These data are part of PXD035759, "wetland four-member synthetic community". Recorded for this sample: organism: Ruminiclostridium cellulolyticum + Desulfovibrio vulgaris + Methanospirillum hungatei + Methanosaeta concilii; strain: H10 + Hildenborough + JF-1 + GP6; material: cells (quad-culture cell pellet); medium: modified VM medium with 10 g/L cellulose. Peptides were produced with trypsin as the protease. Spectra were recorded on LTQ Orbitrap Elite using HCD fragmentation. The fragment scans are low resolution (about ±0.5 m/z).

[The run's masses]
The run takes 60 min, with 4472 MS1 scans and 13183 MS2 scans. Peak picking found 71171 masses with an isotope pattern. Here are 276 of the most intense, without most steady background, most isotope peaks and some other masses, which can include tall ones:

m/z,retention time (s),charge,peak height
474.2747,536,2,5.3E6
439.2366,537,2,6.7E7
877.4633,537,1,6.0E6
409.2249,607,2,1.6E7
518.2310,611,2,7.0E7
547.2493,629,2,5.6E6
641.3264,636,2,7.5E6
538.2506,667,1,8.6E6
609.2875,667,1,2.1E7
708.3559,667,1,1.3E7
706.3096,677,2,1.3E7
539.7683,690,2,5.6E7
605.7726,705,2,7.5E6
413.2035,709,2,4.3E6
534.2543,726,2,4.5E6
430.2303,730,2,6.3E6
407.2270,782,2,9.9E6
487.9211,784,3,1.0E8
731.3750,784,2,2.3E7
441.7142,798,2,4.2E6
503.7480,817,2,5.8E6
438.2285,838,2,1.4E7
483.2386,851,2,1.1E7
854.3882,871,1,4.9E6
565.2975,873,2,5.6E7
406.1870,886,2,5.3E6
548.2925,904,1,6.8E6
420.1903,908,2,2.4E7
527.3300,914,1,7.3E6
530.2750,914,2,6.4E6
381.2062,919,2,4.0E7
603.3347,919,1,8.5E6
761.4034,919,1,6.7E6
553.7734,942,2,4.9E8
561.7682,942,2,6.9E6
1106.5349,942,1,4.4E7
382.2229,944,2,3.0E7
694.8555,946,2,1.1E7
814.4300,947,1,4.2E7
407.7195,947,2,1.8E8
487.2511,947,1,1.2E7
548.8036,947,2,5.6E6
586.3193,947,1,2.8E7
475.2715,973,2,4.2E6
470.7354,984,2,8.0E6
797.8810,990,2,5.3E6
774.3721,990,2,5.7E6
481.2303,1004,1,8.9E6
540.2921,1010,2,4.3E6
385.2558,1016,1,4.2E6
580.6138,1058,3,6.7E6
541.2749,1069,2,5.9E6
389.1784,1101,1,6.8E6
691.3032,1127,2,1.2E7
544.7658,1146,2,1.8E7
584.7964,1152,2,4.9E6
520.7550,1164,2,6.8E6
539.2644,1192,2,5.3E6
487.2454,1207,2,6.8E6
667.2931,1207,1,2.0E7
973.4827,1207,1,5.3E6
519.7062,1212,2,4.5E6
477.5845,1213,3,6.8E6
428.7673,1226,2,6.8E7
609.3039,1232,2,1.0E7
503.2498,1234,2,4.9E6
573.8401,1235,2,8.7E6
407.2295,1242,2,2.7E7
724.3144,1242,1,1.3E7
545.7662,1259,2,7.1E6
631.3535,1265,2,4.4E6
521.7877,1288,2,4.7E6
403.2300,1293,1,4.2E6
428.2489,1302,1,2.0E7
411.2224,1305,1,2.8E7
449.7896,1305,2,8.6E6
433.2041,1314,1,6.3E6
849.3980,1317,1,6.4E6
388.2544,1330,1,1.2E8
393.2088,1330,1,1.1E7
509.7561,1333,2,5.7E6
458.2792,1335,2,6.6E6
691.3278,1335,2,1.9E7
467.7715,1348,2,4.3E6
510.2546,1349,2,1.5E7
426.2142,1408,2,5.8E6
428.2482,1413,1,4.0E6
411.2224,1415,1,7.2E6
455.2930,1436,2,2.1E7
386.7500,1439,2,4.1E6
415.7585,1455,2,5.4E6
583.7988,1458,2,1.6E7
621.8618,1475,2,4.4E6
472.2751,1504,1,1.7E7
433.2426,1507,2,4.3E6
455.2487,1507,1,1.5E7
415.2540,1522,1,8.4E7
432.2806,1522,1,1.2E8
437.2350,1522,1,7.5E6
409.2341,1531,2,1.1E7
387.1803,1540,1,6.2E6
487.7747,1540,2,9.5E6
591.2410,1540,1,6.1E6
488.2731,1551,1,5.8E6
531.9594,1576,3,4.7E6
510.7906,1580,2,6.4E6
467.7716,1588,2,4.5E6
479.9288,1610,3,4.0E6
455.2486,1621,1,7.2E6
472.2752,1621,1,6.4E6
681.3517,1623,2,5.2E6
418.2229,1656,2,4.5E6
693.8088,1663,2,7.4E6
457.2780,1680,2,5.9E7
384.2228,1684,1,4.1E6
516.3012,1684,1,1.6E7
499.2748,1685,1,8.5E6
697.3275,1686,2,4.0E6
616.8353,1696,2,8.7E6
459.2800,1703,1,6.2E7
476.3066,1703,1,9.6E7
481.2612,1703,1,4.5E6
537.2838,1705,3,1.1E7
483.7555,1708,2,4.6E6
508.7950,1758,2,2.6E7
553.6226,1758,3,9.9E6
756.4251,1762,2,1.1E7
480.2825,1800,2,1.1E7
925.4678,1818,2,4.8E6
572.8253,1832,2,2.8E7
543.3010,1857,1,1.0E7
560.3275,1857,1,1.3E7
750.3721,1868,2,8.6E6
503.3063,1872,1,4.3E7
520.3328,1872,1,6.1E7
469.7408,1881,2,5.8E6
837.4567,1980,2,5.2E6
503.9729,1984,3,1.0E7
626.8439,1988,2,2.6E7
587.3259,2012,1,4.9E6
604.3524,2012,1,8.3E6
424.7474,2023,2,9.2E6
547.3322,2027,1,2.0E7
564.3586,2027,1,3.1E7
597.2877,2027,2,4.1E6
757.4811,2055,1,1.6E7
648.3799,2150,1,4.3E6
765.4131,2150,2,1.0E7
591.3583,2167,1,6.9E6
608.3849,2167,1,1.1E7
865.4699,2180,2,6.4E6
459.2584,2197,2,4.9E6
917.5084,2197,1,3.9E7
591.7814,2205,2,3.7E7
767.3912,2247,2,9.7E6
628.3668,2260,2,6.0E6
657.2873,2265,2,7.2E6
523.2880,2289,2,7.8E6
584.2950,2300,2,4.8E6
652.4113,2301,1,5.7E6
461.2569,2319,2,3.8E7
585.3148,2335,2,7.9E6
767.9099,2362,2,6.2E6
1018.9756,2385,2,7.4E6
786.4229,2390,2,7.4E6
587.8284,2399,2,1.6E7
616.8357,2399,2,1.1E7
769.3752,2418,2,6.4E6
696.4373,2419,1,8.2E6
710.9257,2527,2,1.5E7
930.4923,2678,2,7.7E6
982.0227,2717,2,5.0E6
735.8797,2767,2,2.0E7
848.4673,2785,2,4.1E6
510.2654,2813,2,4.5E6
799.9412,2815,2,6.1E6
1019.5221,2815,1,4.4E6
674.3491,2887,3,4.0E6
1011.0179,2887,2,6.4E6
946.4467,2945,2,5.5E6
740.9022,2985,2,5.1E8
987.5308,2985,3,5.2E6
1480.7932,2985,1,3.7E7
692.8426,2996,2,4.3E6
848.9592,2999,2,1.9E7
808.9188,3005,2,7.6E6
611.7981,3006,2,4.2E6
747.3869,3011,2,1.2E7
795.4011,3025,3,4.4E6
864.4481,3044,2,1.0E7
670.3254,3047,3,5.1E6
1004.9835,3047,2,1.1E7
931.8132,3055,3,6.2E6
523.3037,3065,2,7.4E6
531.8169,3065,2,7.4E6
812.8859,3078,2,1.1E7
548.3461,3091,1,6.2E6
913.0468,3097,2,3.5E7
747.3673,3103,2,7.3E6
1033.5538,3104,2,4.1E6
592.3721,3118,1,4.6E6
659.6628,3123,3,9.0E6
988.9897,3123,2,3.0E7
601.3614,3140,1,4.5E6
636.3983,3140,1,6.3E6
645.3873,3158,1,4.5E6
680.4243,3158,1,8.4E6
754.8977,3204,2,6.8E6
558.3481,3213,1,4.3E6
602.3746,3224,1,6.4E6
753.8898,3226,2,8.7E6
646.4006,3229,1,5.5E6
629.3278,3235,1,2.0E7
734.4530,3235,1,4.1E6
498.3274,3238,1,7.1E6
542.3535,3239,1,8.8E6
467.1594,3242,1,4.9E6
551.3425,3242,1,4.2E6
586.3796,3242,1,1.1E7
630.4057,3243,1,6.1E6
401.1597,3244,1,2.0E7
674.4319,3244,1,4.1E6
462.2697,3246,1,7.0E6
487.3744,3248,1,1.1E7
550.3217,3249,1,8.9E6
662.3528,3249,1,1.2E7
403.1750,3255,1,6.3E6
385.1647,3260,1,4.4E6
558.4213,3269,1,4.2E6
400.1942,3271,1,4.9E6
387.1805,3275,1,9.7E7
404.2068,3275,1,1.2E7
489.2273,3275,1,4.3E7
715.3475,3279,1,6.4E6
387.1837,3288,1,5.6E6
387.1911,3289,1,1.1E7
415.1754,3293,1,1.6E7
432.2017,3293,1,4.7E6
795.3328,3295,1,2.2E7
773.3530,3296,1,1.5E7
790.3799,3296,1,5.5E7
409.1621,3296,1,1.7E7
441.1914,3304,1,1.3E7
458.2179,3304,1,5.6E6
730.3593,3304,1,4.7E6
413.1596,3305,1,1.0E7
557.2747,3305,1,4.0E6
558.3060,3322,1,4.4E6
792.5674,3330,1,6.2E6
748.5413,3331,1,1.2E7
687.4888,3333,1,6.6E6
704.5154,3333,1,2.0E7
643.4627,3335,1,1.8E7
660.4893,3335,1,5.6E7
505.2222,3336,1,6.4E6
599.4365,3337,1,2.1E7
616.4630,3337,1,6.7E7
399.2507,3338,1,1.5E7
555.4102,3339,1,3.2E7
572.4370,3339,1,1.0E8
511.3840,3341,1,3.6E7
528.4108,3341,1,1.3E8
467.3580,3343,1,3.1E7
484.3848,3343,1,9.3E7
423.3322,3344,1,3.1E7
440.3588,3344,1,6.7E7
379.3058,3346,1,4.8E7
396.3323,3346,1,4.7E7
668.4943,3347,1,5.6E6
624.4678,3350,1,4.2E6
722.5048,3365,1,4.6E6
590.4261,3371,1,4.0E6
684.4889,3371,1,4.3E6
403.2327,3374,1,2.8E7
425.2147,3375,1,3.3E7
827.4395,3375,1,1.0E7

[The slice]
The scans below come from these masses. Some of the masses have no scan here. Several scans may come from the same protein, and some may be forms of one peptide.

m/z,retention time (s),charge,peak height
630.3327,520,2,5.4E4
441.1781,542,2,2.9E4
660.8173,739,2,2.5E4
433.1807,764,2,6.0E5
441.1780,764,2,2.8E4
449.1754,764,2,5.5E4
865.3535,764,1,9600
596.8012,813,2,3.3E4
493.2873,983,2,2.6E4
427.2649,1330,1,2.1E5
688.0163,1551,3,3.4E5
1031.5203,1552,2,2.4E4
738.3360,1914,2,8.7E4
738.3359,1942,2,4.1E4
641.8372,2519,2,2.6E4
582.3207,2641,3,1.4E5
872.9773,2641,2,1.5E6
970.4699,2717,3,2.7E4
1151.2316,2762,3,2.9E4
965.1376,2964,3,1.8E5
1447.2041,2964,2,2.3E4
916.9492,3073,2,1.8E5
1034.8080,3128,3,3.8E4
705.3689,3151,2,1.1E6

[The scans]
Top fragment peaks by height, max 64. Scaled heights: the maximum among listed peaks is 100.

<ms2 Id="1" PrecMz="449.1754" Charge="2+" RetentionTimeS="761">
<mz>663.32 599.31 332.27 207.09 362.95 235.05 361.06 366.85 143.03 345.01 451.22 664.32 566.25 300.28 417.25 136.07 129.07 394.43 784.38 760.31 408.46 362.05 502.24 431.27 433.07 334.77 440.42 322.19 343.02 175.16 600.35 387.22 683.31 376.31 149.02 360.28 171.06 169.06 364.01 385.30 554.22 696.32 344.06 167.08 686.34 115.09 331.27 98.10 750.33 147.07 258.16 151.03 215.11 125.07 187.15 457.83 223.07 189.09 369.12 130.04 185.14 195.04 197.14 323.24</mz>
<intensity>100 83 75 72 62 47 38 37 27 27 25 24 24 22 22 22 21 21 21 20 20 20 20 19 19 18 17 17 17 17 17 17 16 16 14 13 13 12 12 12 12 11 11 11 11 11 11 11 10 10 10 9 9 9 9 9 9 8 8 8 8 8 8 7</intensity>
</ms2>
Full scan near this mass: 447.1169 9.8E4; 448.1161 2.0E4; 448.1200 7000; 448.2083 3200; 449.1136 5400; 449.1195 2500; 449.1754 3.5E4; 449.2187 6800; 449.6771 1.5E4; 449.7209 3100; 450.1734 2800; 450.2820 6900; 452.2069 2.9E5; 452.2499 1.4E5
Interpretation: M(+15.99)SPDEM(+15.99)R
Estimated probability: 0.99
Protein: HTH OST-type domain-containing protein (Ccel_0707, B8I7S9)
Assigned peaks: 175.16 [y1] | 207.09 [a2] | 235.05 [b2] | 322.19 [y2] | 332.27 [y5²⁺ or b3] | 366.85 [y6-H2O²⁺] | 440.42 [prec-H2O²⁺] | 451.22 [y3] | 566.25 [y4] | 663.32 [y5] | 664.32 [y5 13C] | 750.33 [y6]

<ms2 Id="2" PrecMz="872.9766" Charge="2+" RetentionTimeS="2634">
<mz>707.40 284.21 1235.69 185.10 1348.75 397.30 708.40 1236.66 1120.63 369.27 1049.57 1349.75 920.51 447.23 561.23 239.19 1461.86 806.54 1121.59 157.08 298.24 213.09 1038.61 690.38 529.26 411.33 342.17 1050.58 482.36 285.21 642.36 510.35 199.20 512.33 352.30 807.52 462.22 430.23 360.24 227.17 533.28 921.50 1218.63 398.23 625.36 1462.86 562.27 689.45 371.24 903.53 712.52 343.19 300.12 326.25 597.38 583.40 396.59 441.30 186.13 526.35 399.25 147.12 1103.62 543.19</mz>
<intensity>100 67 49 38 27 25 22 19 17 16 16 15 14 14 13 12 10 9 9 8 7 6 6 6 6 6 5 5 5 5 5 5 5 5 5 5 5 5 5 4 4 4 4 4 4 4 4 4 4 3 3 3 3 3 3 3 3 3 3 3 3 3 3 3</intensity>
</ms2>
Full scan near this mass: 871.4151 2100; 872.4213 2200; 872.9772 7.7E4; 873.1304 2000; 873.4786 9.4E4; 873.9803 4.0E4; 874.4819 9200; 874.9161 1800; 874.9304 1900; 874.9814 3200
Interpretation: LAVLIDAENVPYSNVK
Estimated probability: 0.99
Protein: HTH OST-type domain-containing protein (Ccel_0707, B8I7S9)
Assigned peaks: 147.12 [y1] | 157.08 [a2] | 185.10 [b2] | 284.21 [b3] | 342.17 [y3-H2O] | 360.24 [y3] | 369.27 [a4] | 397.30 [b4] | 398.23 [b4 13C] | 430.23 [y4-NH3] | 447.23 [y4] | 482.36 [a5] | 510.35 [b5] | 561.23 [y10²⁺] | 597.38 [a6] | 625.36 [b6] | 689.45 [y6-H2O] | 690.38 [y6-NH3] | 707.40 [y6] | 708.40 [y6 13C] | 806.54 [y7] | 903.53 [y8-NH3] | 920.51 [y8] | 1038.61 [b10] | 1049.57 [y9] | 1050.58 [y9 13C] | 1103.62 [y10-NH3] | 1120.63 [y10] | 1121.59 [y10 13C] | 1218.63 [y11-NH3] | 1235.69 [y11] | 1236.66 [y11 13C] | 1348.75 [y12] | 1349.75 [y12 13C] | 1461.86 [y13] | 1462.86 [y13 13C]

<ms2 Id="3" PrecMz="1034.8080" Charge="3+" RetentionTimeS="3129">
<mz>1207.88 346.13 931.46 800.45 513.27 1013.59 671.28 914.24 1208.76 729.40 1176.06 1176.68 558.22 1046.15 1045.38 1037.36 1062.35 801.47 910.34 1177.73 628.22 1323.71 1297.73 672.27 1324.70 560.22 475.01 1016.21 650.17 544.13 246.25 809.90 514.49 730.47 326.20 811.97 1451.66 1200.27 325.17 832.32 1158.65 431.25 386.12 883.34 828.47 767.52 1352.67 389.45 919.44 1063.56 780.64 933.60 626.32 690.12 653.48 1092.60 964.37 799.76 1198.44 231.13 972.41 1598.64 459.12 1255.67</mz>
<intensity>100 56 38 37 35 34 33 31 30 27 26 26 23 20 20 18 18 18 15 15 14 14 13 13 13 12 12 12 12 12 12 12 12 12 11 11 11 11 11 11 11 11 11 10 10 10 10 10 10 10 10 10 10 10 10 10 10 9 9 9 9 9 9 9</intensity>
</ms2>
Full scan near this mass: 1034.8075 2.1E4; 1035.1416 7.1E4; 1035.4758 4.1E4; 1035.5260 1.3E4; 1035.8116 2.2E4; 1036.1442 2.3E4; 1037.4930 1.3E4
Interpretation: DDDLTEPNITGGYLM(+15.99)QFNMMATDGPLVK
Estimated probability: 0.99
Protein: cellulase (Ccel_1101, B8HZW0)
Assigned peaks: 231.13 [b2] | 246.25 [y2] | 346.13 [b3] | 459.12 [b4] | 513.27 [y5] | 560.22 [b5] | 628.22 [y6] | 671.28 [b6-H2O] | 672.27 [b6-H2O 13C] | 729.40 [y7] | 730.47 [y7 13C] | 799.76 [y14²⁺] | 800.45 [y8] | 801.47 [y8 13C] | 883.34 [b8-NH3] | 931.46 [y9] | 964.37 [b17²⁺] | 1013.59 [b9] | 1045.38 [y19²⁺ or y10-NH3] | 1062.35 [y10] | 1176.68 [y11] | 1177.73 [y11 13C] | 1207.88 [y22²⁺] | 1323.71 [y12] | 1324.70 [y12 13C] | 1451.66 [y13] | 1598.64 [y14]

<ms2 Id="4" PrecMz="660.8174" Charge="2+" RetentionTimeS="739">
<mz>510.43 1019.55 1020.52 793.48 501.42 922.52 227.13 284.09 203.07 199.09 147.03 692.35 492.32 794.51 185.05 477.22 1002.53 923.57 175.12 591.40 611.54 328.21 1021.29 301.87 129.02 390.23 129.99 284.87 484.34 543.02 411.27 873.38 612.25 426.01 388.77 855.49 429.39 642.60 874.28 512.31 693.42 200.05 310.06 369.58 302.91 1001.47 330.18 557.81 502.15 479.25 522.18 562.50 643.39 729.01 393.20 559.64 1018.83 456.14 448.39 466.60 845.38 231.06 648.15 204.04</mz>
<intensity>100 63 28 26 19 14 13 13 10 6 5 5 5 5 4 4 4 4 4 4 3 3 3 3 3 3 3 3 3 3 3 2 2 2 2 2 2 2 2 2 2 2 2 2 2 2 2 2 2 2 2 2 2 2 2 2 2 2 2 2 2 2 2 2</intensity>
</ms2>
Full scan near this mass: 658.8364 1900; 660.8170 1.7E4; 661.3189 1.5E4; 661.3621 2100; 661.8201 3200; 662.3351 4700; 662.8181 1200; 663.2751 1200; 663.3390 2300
Interpretation: DSVPETTNSSGVK
Estimated probability: 0.99
Protein: PA14 domain protein (Ccel_2403, B8I5J7)
Assigned peaks: 129.02 [y1-H2O] | 147.03 [y1] | 175.12 [a2] | 185.05 [b2-H2O] | 203.07 [b2] | 284.09 [b3-H2O] | 390.23 [y4] | 477.22 [y5] | 501.42 [y10-H2O²⁺] | 510.43 [y10²⁺] | 591.40 [y6] | 692.35 [y7] | 693.42 [y7 13C] | 793.48 [y8] | 794.51 [y8 13C] | 922.52 [y9] | 923.57 [y9 13C] | 1002.53 [y10-NH3] | 1019.55 [y10] | 1020.52 [y10 13C]

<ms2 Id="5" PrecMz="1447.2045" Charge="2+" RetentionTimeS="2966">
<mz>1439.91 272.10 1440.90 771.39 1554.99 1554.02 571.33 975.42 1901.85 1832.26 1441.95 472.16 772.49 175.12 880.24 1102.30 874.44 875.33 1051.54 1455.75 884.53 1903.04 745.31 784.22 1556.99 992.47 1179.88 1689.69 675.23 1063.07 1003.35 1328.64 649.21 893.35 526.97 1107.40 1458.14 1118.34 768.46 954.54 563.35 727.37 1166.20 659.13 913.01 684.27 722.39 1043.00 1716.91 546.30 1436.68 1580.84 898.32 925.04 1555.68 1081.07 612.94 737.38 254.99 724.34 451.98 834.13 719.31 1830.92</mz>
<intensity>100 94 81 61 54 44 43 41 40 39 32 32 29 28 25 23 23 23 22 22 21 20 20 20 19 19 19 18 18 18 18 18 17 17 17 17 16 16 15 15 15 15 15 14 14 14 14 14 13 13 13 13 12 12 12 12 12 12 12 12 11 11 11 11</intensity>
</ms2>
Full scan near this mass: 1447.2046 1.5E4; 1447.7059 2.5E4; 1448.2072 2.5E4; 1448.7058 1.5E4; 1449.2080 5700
Interpretation: SSGNTDSMLVANYNPQNSEISIVTVPR
Estimated probability: 0.99
Protein: Cell envelope-related transcriptional attenuator (Ccel_0666, B8I7C2)
Assigned peaks: 175.12 [y1 or b2] | 272.10 [y2] | 472.16 [y4] | 571.33 [y5] | 649.21 [b7] | 684.27 [y6] | 771.39 [y7] | 772.49 [y7 13C] | 884.53 [y8] | 893.35 [b9] | 975.42 [b10-NH3] | 992.47 [b10] | 1436.68 [b14-H2O] | 1439.91 [y13] | 1440.90 [y13 13C] | 1554.02 [y14] | 1716.91 [y15] | 1830.92 [y16] | 1901.85 [y17] | 1903.04 [y17 13C]

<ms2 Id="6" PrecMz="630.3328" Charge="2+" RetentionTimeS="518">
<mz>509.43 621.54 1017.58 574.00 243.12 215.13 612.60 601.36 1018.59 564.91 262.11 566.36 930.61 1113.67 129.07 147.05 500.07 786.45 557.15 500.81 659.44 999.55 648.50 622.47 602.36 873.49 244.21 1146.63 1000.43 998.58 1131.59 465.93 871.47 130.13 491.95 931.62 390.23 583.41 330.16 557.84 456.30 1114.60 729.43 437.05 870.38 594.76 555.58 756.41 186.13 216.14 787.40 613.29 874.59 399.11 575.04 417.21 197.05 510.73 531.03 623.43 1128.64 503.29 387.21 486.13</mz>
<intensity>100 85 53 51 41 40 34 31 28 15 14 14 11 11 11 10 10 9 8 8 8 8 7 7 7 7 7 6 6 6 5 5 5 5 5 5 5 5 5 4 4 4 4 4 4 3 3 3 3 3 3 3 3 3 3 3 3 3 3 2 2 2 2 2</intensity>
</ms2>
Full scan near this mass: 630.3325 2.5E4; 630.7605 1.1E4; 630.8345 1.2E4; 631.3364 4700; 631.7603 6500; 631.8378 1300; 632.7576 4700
Interpretation: IESGSGKPNKDK
Estimated probability: 0.99
Protein: Large ribosomal subunit protein uL11 (rplK, B8I5B5)
Assigned peaks: 129.07 [y1-H2O] | 147.05 [y1] | 215.13 [a2] | 243.12 [b2] | 262.11 [y2] | 330.16 [b3] | 387.21 [b4] | 390.23 [y3] | 456.30 [b5-H2O] | 465.93 [y9²⁺] | 500.07 [b10²⁺] | 503.29 [a6] | 509.43 [y10²⁺] | 564.91 [y11-H2O²⁺] | 574.00 [y11²⁺] | 583.41 [y5-H2O] | 601.36 [y5] | 602.36 [y5 13C] | 621.54 [prec-H2O²⁺] | 659.44 [b7] | 729.43 [y6] | 756.41 [b8] | 786.45 [y7] | 787.40 [y7 13C] | 870.38 [b9] | 873.49 [y8] | 874.59 [y8 13C] | 930.61 [y9] | 931.62 [y9 13C] | 998.58 [b10] | 999.55 [y10-H2O] | 1000.43 [y10-H2O 13C] | 1017.58 [y10] | 1018.59 [y10 13C] | 1113.67 [b11] | 1114.60 [b11 13C] | 1128.64 [y11-H2O] | 1146.63 [y11]

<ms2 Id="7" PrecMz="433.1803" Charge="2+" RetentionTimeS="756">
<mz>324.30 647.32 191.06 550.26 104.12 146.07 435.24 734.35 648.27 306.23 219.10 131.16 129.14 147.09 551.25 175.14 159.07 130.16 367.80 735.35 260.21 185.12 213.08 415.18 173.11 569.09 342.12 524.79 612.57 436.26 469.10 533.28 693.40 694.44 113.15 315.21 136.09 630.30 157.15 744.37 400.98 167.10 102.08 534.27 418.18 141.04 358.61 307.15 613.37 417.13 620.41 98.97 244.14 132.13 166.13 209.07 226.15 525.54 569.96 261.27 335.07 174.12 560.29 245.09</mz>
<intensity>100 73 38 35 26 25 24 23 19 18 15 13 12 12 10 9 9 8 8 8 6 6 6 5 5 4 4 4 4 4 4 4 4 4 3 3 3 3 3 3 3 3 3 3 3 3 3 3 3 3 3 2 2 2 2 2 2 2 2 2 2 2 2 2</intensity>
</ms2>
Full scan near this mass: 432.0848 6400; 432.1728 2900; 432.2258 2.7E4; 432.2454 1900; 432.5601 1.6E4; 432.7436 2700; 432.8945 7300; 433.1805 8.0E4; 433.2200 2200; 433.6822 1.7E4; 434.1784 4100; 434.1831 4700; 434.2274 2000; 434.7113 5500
Interpretation: MSPDEMR
Estimated probability: 0.99
Protein: HTH OST-type domain-containing protein (Ccel_0707, B8I7S9)
Assigned peaks: 157.15 [y1-H2O] | 175.14 [y1] | 191.06 [a2] | 219.10 [b2] | 306.23 [y2] | 324.30 [y5²⁺] | 418.18 [y3-NH3] | 435.24 [y3] | 436.26 [y3 13C] | 533.28 [y4-NH3] | 550.26 [y4] | 551.25 [y4 13C] | 560.29 [b5] | 630.30 [y5-NH3] | 647.32 [y5] | 648.27 [y5 13C] | 734.35 [y6] | 735.35 [y6 13C]

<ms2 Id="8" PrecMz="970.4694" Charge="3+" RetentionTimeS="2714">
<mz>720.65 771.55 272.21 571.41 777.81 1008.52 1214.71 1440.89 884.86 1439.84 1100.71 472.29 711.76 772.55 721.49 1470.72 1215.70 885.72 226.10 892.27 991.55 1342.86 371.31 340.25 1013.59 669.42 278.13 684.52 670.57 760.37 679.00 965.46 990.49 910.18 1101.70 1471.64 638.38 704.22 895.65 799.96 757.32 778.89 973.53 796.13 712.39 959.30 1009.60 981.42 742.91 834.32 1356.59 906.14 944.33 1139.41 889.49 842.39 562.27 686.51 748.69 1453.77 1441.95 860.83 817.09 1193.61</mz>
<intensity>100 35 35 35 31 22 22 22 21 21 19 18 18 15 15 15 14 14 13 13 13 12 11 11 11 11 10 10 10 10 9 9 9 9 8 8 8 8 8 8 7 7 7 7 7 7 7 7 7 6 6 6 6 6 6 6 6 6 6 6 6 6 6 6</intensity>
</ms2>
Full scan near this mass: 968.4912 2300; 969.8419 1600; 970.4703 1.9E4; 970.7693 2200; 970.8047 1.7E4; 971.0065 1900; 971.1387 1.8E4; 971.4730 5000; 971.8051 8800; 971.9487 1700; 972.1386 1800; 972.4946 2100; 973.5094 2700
Relative to scan 5, this peptide measures about 15.99 Da heavier. Shared peaks include that scan's y2, y4, y5, y6, y7 and y13. Shifted by that mass: scan 5's b10 to 1008.52.
Interpretation: SSGNTDSM(+15.99)LVANYNPQNSEISIVTVPR
Estimated probability: 0.99
Protein: Cell envelope-related transcriptional attenuator (Ccel_0666, B8I7C2)
Assigned peaks: 272.21 [y2] | 371.31 [y3] | 472.29 [y4] | 562.27 [b6] | 571.41 [y5] | 679.00 [b13²⁺] | 684.52 [y6] | 720.65 [y13²⁺] | 771.55 [y7] | 772.55 [y7 13C] | 777.81 [y14²⁺] | 990.49 [b10-H2O] | 991.55 [b10-NH3] | 1008.52 [b10] | 1009.60 [b10 13C] | 1013.59 [y9 or b19²⁺] | 1100.71 [y10] | 1101.70 [y10 13C] | 1193.61 [b12] | 1214.71 [y11] | 1215.70 [y11 13C] | 1342.86 [y12] | 1356.59 [b13] | 1439.84 [y13] | 1440.89 [y13 13C] | 1470.72 [b14] | 1471.64 [b14 13C]

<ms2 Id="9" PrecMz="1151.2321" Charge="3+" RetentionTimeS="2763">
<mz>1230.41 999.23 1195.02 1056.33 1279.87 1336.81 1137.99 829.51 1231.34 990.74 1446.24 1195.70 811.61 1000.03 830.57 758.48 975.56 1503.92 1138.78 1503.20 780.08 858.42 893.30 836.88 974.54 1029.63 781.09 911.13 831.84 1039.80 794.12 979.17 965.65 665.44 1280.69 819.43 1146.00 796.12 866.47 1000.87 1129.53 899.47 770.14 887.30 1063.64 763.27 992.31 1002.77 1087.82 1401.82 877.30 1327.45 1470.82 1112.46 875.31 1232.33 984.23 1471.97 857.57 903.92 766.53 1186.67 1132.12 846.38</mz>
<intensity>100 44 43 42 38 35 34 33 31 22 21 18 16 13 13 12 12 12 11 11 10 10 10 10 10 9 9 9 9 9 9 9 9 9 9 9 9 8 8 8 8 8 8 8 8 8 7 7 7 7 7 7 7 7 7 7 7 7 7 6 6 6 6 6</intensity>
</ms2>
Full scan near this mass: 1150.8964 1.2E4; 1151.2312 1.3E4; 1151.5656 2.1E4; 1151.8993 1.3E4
Interpretation: SSGNTDSMLVANYNPQNSEISIVTVPRDTN(+0.98)VK
Estimated probability: 0.40
Alternatives: SSGNTDSMLVANYNPQNSEISIVTVPRDTNVK via the M+1 peak (confidence 0.25); SSGNTDSMLVANYN(+0.98)PQNSEISIVTVPRDTNVK (confidence 0.10); SSGNTDSMLVANYNPQN(+0.98)SEISIVTVPRDTNVK (confidence 0.05)
A deamidated peptide is hard to tell from a heavier isotope of the unmodified one.
Protein: Cell envelope-related transcriptional attenuator (Ccel_0666, B8I7C2)
Assigned peaks, assuming the first: 665.44 [y12²⁺] | 763.27 [b8-NH3] | 780.08 [b8] | 875.31 [b9-H2O] | 893.30 [b9] | 992.31 [b10] | 999.23 [y18²⁺] | 1056.33 [y19²⁺] | 1112.46 [y10-NH3] | 1129.53 [y10] | 1137.99 [y20²⁺] | 1195.02 [y21²⁺] | 1230.41 [y22²⁺] | 1279.87 [y23²⁺] | 1336.81 [y24²⁺] | 1503.20 [y27²⁺]

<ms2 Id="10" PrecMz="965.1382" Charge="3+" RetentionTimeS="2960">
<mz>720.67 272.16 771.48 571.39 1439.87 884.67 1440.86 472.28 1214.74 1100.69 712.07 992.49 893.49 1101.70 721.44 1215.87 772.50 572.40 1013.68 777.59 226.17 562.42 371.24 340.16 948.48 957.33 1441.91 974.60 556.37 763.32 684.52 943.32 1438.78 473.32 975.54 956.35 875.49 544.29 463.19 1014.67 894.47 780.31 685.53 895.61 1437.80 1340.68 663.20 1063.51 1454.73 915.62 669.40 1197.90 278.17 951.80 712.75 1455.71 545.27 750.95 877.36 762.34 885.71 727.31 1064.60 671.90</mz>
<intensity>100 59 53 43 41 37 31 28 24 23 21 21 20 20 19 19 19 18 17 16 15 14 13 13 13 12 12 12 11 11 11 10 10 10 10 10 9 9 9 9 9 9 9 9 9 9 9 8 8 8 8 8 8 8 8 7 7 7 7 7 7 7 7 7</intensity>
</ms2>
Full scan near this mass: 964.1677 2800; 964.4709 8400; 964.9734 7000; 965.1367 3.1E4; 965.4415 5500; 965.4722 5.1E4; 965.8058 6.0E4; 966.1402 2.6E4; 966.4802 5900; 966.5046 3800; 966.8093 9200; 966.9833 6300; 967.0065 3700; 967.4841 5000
Same neutral mass as scan 5, at another charge and at about the same time. Shared peaks include scan 5's b10, y2, y4, y5, y6, y7, y8 and y13.
Interpretation: SSGNTDSMLVANYNPQNSEISIVTVPR
Estimated probability: 0.99
Protein: Cell envelope-related transcriptional attenuator (Ccel_0666, B8I7C2)
Assigned peaks: 272.16 [y2] | 371.24 [y3] | 472.28 [y4] | 473.32 [y4 13C] | 544.29 [b6-H2O] | 562.42 [b6] | 571.39 [y5] | 572.40 [y5 13C] | 671.90 [y12²⁺] | 684.52 [y6] | 720.67 [y13²⁺] | 762.34 [b8-H2O] | 763.32 [b8-NH3] | 771.48 [y7] | 772.50 [y7 13C] | 777.59 [y14²⁺] | 780.31 [b8] | 875.49 [b9-H2O] | 884.67 [y8] | 885.71 [y8 13C] | 893.49 [b9] | 894.47 [b9 13C] | 951.80 [y17²⁺] | 974.60 [b10-H2O] | 992.49 [b10] | 1013.68 [y9] | 1014.67 [y9 13C] | 1063.51 [b11] | 1064.60 [b11 13C] | 1100.69 [y10] | 1101.70 [y10 13C] | 1197.90 [y11-NH3] | 1214.74 [y11] | 1215.87 [y11 13C] | 1340.68 [b13] | 1439.87 [y13] | 1440.86 [y13 13C] | 1454.73 [b14] | 1455.71 [b14 13C]

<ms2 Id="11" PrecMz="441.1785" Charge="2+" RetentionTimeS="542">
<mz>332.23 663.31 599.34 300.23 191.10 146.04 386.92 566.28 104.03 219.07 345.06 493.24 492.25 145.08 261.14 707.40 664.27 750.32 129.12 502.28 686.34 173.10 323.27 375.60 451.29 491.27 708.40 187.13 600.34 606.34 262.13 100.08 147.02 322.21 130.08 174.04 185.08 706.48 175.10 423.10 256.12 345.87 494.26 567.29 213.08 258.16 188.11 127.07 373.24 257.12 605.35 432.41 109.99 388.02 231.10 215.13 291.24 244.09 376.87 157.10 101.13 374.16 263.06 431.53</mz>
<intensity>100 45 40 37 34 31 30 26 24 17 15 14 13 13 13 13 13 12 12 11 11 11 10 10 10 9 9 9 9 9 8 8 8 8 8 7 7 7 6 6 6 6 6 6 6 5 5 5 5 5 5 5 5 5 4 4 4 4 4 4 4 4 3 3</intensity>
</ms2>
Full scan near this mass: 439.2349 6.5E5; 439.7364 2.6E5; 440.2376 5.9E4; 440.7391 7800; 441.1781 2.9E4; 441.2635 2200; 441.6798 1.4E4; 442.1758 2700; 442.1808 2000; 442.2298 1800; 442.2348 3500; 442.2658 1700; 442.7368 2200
Relative to scan 1, this peptide measures about 15.99 Da lighter. Shared peaks include scan 1's y2, y3, y4, y5 and y6. Moved by the same mass: scan 1's b2 to 219.07.
Interpretation: MSPDEM(+15.99)R
Estimated probability: 0.99
Protein: HTH OST-type domain-containing protein (Ccel_0707, B8I7S9)
Assigned peaks: 157.10 [y1-H2O] | 191.10 [a2] | 219.07 [b2] | 322.21 [y2] | 332.23 [y5²⁺] | 375.60 [y6²⁺] | 451.29 [y3] | 566.28 [y4] | 567.29 [y4 13C] | 663.31 [y5] | 664.27 [y5 13C] | 707.40 [b6] | 750.32 [y6]

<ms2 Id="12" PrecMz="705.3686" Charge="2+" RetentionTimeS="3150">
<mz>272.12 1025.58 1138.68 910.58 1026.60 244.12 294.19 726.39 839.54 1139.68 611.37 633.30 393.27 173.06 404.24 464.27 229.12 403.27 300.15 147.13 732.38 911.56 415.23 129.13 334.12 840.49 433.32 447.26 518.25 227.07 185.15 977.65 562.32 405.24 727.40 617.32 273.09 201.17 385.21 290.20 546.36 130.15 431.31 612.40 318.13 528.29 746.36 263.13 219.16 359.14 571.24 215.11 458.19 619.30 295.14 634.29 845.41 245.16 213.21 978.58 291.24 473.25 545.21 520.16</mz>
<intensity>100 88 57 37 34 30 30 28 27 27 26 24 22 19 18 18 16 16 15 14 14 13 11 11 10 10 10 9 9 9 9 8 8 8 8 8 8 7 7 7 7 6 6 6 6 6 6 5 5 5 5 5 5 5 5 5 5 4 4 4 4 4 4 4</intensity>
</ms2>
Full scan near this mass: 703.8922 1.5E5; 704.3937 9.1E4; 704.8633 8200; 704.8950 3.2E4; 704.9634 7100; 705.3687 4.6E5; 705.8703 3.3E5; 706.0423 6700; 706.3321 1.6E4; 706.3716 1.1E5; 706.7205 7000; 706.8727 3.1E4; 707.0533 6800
Interpretation: DGVIDALDFAVFK
Estimated probability: 0.99
Protein: cellulase (Ccel_1232, B8I0L3)
Assigned peaks: 129.13 [y1-H2O] | 147.13 [y1] | 173.06 [b2] | 244.12 [a3] | 272.12 [b3] | 294.19 [y2] | 385.21 [b4] | 393.27 [y3] | 447.26 [y4-NH3] | 464.27 [y4] | 571.24 [b6] | 611.37 [y5] | 612.40 [y5 13C] | 619.30 [y11²⁺] | 726.39 [y6] | 727.40 [y6 13C] | 839.54 [y7] | 840.49 [y7 13C] | 910.58 [y8] | 911.56 [y8 13C] | 1025.58 [y9] | 1026.60 [y9 13C] | 1138.68 [y10] | 1139.68 [y10 13C]

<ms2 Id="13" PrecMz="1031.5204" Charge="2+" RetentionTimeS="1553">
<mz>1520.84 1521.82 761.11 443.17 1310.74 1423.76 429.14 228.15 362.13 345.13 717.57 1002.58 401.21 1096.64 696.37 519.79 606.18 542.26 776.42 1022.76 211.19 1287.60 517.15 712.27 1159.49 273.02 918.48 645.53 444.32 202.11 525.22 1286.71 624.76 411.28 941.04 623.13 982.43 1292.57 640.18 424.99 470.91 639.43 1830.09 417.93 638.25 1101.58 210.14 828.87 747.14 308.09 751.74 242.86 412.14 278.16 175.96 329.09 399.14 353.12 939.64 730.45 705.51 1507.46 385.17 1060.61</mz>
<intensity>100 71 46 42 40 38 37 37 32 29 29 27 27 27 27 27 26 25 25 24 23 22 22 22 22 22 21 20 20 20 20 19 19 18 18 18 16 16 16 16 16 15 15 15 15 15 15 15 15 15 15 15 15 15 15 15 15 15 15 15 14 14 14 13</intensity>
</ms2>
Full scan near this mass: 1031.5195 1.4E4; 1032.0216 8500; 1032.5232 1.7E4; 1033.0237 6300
Interpretation: VQSNIPHGQVSYINYQSK
Estimated probability: 0.99
Protein: cellulase (Ccel_1232, B8I0L3)
Assigned peaks: 210.14 [b2-H2O] | 211.19 [b2-NH3] | 228.15 [b2] | 345.13 [y3-NH3] | 362.13 [y3] | 401.21 [a4] | 411.28 [b4-H2O] | 429.14 [b4] | 525.22 [y4 or b5-NH3] | 542.26 [b5] | 639.43 [y5 or b6] | 761.11 [y13²⁺] | 776.42 [b7] | 1002.58 [y8] | 1022.76 [prec-H2O²⁺] | 1060.61 [b10] | 1101.58 [y9] | 1286.71 [y11] | 1292.57 [b12-H2O] | 1310.74 [b12] | 1423.76 [y12] | 1520.84 [y13] | 1521.82 [y13 13C]

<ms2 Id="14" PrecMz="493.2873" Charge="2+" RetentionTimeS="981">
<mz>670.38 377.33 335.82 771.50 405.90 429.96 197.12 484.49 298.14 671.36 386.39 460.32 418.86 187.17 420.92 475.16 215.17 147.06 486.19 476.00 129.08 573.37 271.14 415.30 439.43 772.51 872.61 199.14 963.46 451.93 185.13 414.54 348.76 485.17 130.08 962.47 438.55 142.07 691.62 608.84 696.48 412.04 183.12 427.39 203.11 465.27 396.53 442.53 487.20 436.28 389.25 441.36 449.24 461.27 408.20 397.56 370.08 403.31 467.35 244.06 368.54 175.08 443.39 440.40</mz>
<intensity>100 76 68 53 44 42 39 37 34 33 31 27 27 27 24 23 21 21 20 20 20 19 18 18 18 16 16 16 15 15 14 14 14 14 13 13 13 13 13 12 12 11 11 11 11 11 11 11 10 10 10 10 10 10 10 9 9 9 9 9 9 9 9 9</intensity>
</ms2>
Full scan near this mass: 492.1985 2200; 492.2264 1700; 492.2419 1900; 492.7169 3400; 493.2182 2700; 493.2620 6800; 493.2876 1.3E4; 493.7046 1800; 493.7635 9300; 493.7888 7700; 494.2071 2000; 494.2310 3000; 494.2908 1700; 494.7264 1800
Interpretation: LTTPLANGAK
Estimated probability: 0.99
Protein: cellulase (Ccel_1101, B8HZW0)
Assigned peaks: 129.08 [y1-H2O] | 147.06 [y1] | 187.17 [a2] | 197.12 [b2-H2O] | 215.17 [b2] | 298.14 [b3-H2O] | 335.82 [y7²⁺] | 386.39 [y8²⁺] | 389.25 [y4] | 460.32 [y5] | 461.27 [y5 13C] | 484.49 [prec-H2O²⁺] | 573.37 [y6] | 670.38 [y7] | 671.36 [y7 13C] | 771.50 [y8] | 772.51 [y8 13C] | 872.61 [y9]

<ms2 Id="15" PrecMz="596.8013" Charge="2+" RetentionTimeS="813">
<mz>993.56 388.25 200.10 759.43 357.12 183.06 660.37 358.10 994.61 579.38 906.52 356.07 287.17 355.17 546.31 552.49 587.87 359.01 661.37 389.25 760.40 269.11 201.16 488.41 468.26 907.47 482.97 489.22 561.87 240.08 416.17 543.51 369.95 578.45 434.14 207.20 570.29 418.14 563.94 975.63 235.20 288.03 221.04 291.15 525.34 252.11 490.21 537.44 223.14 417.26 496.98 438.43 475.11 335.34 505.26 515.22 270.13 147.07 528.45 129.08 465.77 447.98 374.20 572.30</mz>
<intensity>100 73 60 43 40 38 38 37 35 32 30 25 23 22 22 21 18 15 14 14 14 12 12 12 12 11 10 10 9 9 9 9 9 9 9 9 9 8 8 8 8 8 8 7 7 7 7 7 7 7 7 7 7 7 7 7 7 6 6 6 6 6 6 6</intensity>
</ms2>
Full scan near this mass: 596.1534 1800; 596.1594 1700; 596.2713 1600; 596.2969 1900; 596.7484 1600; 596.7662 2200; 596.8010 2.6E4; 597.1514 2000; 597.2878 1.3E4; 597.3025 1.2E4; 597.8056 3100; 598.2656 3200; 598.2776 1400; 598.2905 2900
Interpretation: AQSFVNGTPSGK
Estimated probability: 0.99
Protein: cellulase (Ccel_1101, B8HZW0)
Assigned peaks: 129.08 [y1-H2O] | 147.07 [y1] | 183.06 [b2-NH3] | 200.10 [b2] | 269.11 [b3-H2O] | 287.17 [b3] | 291.15 [y3] | 388.25 [y4] | 389.25 [y4 13C] | 416.17 [b4-H2O] | 434.14 [b4] | 488.41 [y10-H2O²⁺] | 505.26 [a5] | 515.22 [b5-H2O] | 528.45 [y6-H2O] | 546.31 [y6] | 552.49 [y11-H2O²⁺] | 587.87 [prec-H2O²⁺] | 660.37 [y7] | 661.37 [y7 13C] | 759.43 [y8] | 760.40 [y8 13C] | 906.52 [y9] | 907.47 [y9 13C] | 993.56 [y10] | 994.61 [y10 13C]

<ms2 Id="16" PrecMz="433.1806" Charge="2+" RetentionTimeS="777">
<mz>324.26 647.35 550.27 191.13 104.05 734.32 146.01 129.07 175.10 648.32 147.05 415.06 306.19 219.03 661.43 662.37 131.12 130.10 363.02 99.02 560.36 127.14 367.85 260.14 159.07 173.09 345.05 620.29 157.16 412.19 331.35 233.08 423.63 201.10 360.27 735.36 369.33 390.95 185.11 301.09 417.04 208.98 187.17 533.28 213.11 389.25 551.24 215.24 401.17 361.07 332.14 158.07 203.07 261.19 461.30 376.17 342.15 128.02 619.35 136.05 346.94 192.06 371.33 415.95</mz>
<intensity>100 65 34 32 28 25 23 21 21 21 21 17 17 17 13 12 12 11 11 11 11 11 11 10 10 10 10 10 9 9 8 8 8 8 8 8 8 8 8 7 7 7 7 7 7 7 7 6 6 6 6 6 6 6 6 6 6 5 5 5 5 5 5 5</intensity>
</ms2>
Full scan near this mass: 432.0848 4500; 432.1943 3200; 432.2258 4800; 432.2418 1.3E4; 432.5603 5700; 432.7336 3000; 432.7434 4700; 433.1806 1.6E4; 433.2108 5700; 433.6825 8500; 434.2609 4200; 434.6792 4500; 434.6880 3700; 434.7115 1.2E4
The same precursor as scan 7 and at about the same time. The peaks in common include scan 7's b2, b5, y1, y2, y4, y5, y5²⁺ and y6.
Interpretation: MSPDEMR
Estimated probability: 0.95
Protein: HTH OST-type domain-containing protein (Ccel_0707, B8I7S9)
Assigned peaks: 157.16 [y1-H2O] | 175.10 [y1] | 191.13 [a2] | 201.10 [b2-H2O] | 219.03 [b2] | 306.19 [y2] | 324.26 [y5²⁺] | 367.85 [y6²⁺] | 533.28 [y4-NH3] | 550.27 [y4] | 551.24 [y4 13C] | 560.36 [b5] | 647.35 [y5] | 648.32 [y5 13C] | 734.32 [y6] | 735.36 [y6 13C]

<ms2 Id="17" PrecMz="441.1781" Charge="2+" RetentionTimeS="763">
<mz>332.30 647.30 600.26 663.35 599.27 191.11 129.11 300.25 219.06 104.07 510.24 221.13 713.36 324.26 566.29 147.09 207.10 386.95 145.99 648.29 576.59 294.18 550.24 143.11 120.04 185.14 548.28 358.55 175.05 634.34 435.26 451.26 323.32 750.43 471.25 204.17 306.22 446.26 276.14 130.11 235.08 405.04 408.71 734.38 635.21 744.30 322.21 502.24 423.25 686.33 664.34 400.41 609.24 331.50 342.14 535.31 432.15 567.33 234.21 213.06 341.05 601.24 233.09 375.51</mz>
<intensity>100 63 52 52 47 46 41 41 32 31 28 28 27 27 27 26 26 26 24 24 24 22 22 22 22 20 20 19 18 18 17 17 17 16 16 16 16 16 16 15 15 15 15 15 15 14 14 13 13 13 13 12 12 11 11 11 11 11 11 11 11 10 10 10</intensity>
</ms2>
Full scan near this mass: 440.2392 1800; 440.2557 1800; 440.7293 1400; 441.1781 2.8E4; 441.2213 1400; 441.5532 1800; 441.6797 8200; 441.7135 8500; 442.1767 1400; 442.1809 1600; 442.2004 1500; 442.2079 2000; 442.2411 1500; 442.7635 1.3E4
The same precursor as scan 11, but 4 min later. Recurring here: scan 11's b2, y2, y3, y4, y5, y5²⁺ and y6.
Interpretation: MSPDEM(+15.99)R
Estimated probability: 0.90
Alternatives: M(+15.99)SPDEMR (confidence 0.10)
The peaks do not settle the modification site.
Protein: HTH OST-type domain-containing protein (Ccel_0707, B8I7S9)
Assigned peaks, assuming the first: 175.05 [y1] | 191.11 [a2] | 219.06 [b2] | 322.21 [y2] | 332.30 [y5²⁺] | 432.15 [prec-H2O²⁺] | 451.26 [y3] | 566.29 [y4] | 567.33 [y4 13C] | 663.35 [y5] | 664.34 [y5 13C] | 750.43 [y6]

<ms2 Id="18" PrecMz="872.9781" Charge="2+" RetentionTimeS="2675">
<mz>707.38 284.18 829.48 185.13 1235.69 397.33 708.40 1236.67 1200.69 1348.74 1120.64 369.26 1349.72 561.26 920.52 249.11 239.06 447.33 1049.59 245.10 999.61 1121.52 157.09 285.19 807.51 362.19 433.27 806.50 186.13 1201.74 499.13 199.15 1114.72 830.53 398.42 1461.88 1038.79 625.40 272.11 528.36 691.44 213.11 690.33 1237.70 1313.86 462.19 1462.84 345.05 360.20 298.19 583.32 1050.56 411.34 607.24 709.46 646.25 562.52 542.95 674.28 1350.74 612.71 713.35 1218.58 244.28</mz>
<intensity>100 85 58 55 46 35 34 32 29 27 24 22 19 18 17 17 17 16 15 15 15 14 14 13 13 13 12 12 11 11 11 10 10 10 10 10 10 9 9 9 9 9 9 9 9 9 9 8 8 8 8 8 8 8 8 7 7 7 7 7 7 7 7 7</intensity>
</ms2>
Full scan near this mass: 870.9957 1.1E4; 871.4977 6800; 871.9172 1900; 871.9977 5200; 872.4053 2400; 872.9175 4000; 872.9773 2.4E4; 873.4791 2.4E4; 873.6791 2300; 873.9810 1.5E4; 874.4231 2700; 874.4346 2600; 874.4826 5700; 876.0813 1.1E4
Same precursor as scan 2. Recurring here: that scan's y6, y7, y8, y9, y10, y11, y12 and y13.
Interpretation: LAVLIDAENVPYSNVK
Estimated probability: 0.99
Protein: HTH OST-type domain-containing protein (Ccel_0707, B8I7S9)
Assigned peaks: 157.09 [a2] | 185.13 [b2] | 284.18 [b3] | 360.20 [y3] | 369.26 [a4] | 397.33 [b4] | 398.42 [b4 13C] | 447.33 [y4] | 625.40 [b6] | 690.33 [y6-NH3] | 707.38 [y6] | 708.40 [y6 13C] | 806.50 [y7] | 807.51 [b8-H2O] | 920.52 [y8] | 1049.59 [y9] | 1050.56 [y9 13C] | 1120.64 [y10] | 1121.52 [y10 13C] | 1218.58 [y11-NH3] | 1235.69 [y11] | 1236.67 [y11 13C] | 1348.74 [y12] | 1349.72 [y12 13C] | 1461.88 [y13] | 1462.84 [y13 13C]

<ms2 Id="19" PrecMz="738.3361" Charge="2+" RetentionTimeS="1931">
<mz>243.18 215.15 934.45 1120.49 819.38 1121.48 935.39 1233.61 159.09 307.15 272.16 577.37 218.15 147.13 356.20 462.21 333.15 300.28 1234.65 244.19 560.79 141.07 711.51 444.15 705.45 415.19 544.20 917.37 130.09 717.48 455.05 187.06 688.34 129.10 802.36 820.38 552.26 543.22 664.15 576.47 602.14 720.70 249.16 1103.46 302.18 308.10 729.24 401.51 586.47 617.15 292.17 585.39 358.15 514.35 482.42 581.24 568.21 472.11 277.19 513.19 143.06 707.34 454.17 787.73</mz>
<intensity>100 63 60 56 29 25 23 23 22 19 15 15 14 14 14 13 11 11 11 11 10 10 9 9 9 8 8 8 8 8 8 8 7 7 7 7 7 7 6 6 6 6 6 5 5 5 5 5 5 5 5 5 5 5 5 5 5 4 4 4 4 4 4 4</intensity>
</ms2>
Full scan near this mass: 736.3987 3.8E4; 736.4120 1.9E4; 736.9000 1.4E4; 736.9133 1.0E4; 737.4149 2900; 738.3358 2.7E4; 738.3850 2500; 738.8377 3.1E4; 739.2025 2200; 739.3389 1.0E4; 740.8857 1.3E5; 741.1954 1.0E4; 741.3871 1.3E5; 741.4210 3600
Interpretation: LELWDNQN(+0.98)EDAK
Estimated probability: 0.90
Alternatives: LELWDNQ(+0.98)NEDAK (confidence 0.10)
The peaks do not settle the modification site.
Protein: cellulase (Ccel_1101, B8HZW0)
Assigned peaks, assuming the first: 129.10 [y1-H2O] | 130.09 [y1-NH3] | 147.13 [y1] | 159.09 [immonium W] | 215.15 [a2] | 218.15 [y2] | 243.18 [b2] | 333.15 [y3] | 356.20 [b3] | 444.15 [y4-H2O] | 462.21 [y4] | 514.35 [a4] | 560.79 [y9²⁺] | 577.37 [y5] | 688.34 [y6-NH3] | 705.45 [y6] | 802.36 [y7-NH3] | 819.38 [y7] | 820.38 [y7 13C] | 917.37 [y8-NH3] | 934.45 [y8] | 935.39 [y8 13C] | 1103.46 [y9-NH3] | 1120.49 [y9] | 1121.48 [y9 13C] | 1233.61 [y10] | 1234.65 [y10 13C]

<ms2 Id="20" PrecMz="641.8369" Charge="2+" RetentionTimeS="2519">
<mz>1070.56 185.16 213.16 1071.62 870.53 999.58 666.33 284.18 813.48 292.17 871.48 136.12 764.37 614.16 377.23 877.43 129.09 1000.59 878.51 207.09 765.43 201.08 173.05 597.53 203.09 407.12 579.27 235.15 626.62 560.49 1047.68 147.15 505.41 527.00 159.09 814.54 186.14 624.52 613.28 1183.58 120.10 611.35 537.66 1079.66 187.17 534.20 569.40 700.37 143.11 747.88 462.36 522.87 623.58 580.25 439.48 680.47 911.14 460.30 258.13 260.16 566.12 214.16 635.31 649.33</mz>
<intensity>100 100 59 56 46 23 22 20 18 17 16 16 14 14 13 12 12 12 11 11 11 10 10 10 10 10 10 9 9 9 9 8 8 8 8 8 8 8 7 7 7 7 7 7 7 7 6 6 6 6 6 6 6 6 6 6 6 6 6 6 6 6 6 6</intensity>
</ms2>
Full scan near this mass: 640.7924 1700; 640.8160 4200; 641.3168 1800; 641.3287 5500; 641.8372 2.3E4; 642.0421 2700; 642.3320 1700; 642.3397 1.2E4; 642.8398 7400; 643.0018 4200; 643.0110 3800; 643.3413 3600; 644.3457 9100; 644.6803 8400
Interpretation: VIAEGFSGDFLK
Estimated probability: 0.99
Protein: Transcriptional regulator, XRE family (Ccel_1871, B8I376)
Assigned peaks: 120.10 [immonium F] | 129.09 [y1-H2O] | 147.15 [y1] | 185.16 [a2] | 213.16 [b2] | 260.16 [y2] | 284.18 [b3] | 407.12 [y7²⁺ or y3] | 527.00 [y10-H2O²⁺] | 579.27 [y5] | 649.33 [y6-NH3] | 666.33 [y6] | 813.48 [y7] | 814.54 [y7 13C] | 870.53 [y8] | 871.48 [y8 13C] | 999.58 [y9] | 1000.59 [y9 13C] | 1070.56 [y10] | 1071.62 [y10 13C] | 1183.58 [y11]

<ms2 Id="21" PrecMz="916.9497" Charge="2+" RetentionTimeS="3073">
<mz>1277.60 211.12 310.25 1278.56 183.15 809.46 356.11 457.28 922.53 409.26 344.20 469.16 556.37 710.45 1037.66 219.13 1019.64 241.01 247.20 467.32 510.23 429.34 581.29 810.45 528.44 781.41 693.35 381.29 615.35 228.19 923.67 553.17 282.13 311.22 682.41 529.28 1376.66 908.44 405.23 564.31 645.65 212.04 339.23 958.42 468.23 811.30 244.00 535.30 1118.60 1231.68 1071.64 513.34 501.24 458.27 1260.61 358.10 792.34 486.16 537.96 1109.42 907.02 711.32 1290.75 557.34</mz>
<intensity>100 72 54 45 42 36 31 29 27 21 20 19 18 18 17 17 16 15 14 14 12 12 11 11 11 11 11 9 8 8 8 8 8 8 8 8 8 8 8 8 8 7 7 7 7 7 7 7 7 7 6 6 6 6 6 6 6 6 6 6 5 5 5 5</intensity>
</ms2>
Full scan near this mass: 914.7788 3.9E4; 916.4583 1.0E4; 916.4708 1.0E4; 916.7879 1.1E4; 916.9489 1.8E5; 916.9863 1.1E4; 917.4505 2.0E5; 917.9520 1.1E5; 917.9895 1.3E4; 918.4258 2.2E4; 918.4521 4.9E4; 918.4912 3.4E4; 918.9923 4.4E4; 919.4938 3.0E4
Interpretation: unknown

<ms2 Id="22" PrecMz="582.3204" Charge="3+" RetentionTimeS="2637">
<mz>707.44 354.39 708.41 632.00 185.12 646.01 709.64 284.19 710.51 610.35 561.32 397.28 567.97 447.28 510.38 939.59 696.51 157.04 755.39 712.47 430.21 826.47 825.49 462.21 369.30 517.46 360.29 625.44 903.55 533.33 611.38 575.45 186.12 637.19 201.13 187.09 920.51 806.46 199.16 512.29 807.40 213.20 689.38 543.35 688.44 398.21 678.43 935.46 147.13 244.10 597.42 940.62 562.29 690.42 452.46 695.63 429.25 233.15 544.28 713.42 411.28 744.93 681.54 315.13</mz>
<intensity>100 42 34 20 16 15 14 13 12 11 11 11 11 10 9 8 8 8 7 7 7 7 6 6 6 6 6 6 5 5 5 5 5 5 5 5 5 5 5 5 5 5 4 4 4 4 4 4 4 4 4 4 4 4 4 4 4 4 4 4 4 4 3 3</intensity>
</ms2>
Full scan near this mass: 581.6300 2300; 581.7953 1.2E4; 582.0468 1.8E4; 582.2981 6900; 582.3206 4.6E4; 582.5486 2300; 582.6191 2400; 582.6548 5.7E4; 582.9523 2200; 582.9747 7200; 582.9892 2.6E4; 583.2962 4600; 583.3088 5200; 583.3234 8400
Same neutral mass as scan 2, at another charge and at about the same time. Recurring here: scan 2's b5, b6, y1, y3, y4, y6, y7 and y8.
Interpretation: LAVLIDAENVPYSNVK
Estimated probability: 0.99
Protein: HTH OST-type domain-containing protein (Ccel_0707, B8I7S9)
Assigned peaks: 147.13 [y1] | 185.12 [b2] | 284.19 [b3] | 354.39 [y6²⁺] | 360.29 [y3] | 397.28 [b4] | 429.25 [y4-H2O] | 430.21 [y4-NH3] | 447.28 [y4] | 510.38 [b5] | 610.35 [y5] | 611.38 [y5 13C] | 625.44 [b6] | 678.43 [b7-H2O] | 689.38 [y6-H2O] | 696.51 [b7] | 707.44 [y6] | 708.41 [y6 13C] | 806.46 [y7] | 825.49 [b8] | 920.51 [y8] | 939.59 [b9] | 940.62 [b9 13C]

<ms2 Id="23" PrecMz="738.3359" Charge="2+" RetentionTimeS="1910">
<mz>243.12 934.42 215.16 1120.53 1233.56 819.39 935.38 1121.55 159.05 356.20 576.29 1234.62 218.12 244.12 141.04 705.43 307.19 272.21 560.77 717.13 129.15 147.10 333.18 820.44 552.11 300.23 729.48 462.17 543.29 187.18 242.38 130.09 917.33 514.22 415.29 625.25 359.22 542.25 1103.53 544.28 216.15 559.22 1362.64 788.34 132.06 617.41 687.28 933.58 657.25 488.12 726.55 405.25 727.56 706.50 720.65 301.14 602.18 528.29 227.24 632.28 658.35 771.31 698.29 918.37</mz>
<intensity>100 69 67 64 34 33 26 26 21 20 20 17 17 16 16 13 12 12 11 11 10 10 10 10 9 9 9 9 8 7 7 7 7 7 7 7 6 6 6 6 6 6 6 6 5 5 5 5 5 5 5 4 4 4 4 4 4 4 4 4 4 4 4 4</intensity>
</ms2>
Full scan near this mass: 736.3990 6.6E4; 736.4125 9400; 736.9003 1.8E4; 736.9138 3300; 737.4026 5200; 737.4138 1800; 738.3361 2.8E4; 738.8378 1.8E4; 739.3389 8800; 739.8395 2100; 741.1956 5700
The same precursor as scan 19 and at about the same time. A modification may sit on another residue here, which would move the fragments between the two sites. Shared peaks include that scan's y3, y4, y6, y7, y8, y9, y9²⁺ and y10.
Interpretation: LELWDNQ(+0.98)NEDAK
Estimated probability: 0.90
Alternatives: LELWDN(+0.98)QNEDAK (confidence 0.05)
The peaks do not settle the modification site.
Protein: cellulase (Ccel_1101, B8HZW0)
Assigned peaks, assuming the first: 129.15 [y1-H2O] | 147.10 [y1] | 159.05 [immonium W] | 215.16 [a2] | 218.12 [y2] | 243.12 [b2] | 333.18 [y3] | 356.20 [b3] | 462.17 [y4] | 542.25 [b4] | 559.22 [y5-NH3] | 560.77 [y9²⁺] | 576.29 [y5] | 617.41 [y10²⁺] | 657.25 [b5] | 687.28 [y6-H2O] | 705.43 [y6] | 706.50 [y6 13C] | 729.48 [prec-H2O²⁺] | 771.31 [b6] | 819.39 [y7] | 820.44 [y7 13C] | 917.33 [y8-NH3] | 918.37 [y8-NH3 13C] | 934.42 [y8] | 935.38 [y8 13C] | 1103.53 [y9-NH3] | 1120.53 [y9] | 1121.55 [y9 13C] | 1233.56 [y10] | 1234.62 [y10 13C] | 1362.64 [y11]

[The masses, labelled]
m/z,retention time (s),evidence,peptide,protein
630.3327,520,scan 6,IESGSGKPNKDK,rplK
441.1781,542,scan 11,MSPDEM(+15.99)R,HTH OST-type domain-containing protein (B8I7S9)
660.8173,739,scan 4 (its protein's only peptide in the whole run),DSVPETTNSSGVK,PA14 domain protein (B8I5J7) (rests on one peptide)
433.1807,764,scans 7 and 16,MSPDEMR,HTH OST-type domain-containing protein (B8I7S9)
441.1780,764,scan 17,MSPDEM(+15.99)R (site uncertain),HTH OST-type domain-containing protein (B8I7S9)
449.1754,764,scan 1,M(+15.99)SPDEM(+15.99)R,HTH OST-type domain-containing protein (B8I7S9)
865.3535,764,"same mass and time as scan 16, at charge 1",MSPDEMR,HTH OST-type domain-containing protein (B8I7S9)
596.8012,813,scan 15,AQSFVNGTPSGK,cellulase (B8HZW0)
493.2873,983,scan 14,LTTPLANGAK,cellulase (B8HZW0)
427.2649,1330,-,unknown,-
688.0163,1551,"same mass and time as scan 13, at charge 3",VQSNIPHGQVSYINYQSK,cellulase (B8I0L3)
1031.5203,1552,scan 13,VQSNIPHGQVSYINYQSK,cellulase (B8I0L3)
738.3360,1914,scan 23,LELWDNQ(+0.98)NEDAK (site uncertain),cellulase (B8HZW0)
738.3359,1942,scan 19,LELWDNQN(+0.98)EDAK (site uncertain),cellulase (B8HZW0)
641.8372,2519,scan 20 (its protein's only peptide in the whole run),VIAEGFSGDFLK,"Transcriptional regulator, XRE family (B8I376) (rests on one peptide)"
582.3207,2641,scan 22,LAVLIDAENVPYSNVK,HTH OST-type domain-containing protein (B8I7S9)
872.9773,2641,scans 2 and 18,LAVLIDAENVPYSNVK,HTH OST-type domain-containing protein (B8I7S9)
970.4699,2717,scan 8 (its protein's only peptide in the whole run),SSGNTDSM(+15.99)LVANYNPQNSEISIVTVPR,Cell envelope-related transcriptional attenuator (B8I7C2) (rests on one peptide)
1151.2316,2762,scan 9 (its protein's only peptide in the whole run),SSGNTDSMLVANYNPQNSEISIVTVPRDTN(+0.98)VK (uncertain),Cell envelope-related transcriptional attenuator (B8I7C2) (rests on one peptide)
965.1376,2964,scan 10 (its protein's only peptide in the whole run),SSGNTDSMLVANYNPQNSEISIVTVPR,Cell envelope-related transcriptional attenuator (B8I7C2) (rests on one peptide)
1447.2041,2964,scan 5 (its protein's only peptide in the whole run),SSGNTDSMLVANYNPQNSEISIVTVPR,Cell envelope-related transcriptional attenuator (B8I7C2) (rests on one peptide)
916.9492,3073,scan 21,unknown,-
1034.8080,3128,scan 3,DDDLTEPNITGGYLM(+15.99)QFNMMATDGPLVK,cellulase (B8HZW0)
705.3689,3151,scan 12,DGVIDALDFAVFK,cellulase (B8I0L3)

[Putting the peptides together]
- Scans 1, 2, 7, 11, 16, 17, 18 and 22: 2 peptides of HTH OST-type domain-containing protein (Ccel_0707, B8I7S9). These scans cover residues 1-23 of its 258 residues.
- Scans 3, 14, 15, 19 and 23: 4 peptides of cellulase (Ccel_1101, B8HZW0). These scans cover residues 168-179, 259-270, 356-383 and 549-558 of its 621 residues.
- Scans 5, 8, 9 and 10: 2 peptides of Cell envelope-related transcriptional attenuator (Ccel_0666, B8I7C2). These scans cover residues 67-98 of its 377 residues.
- Scans 12 and 13: 2 peptides of cellulase (Ccel_1232, B8I0L3). These scans cover residues 48-65 and 471-483 of its 490 residues.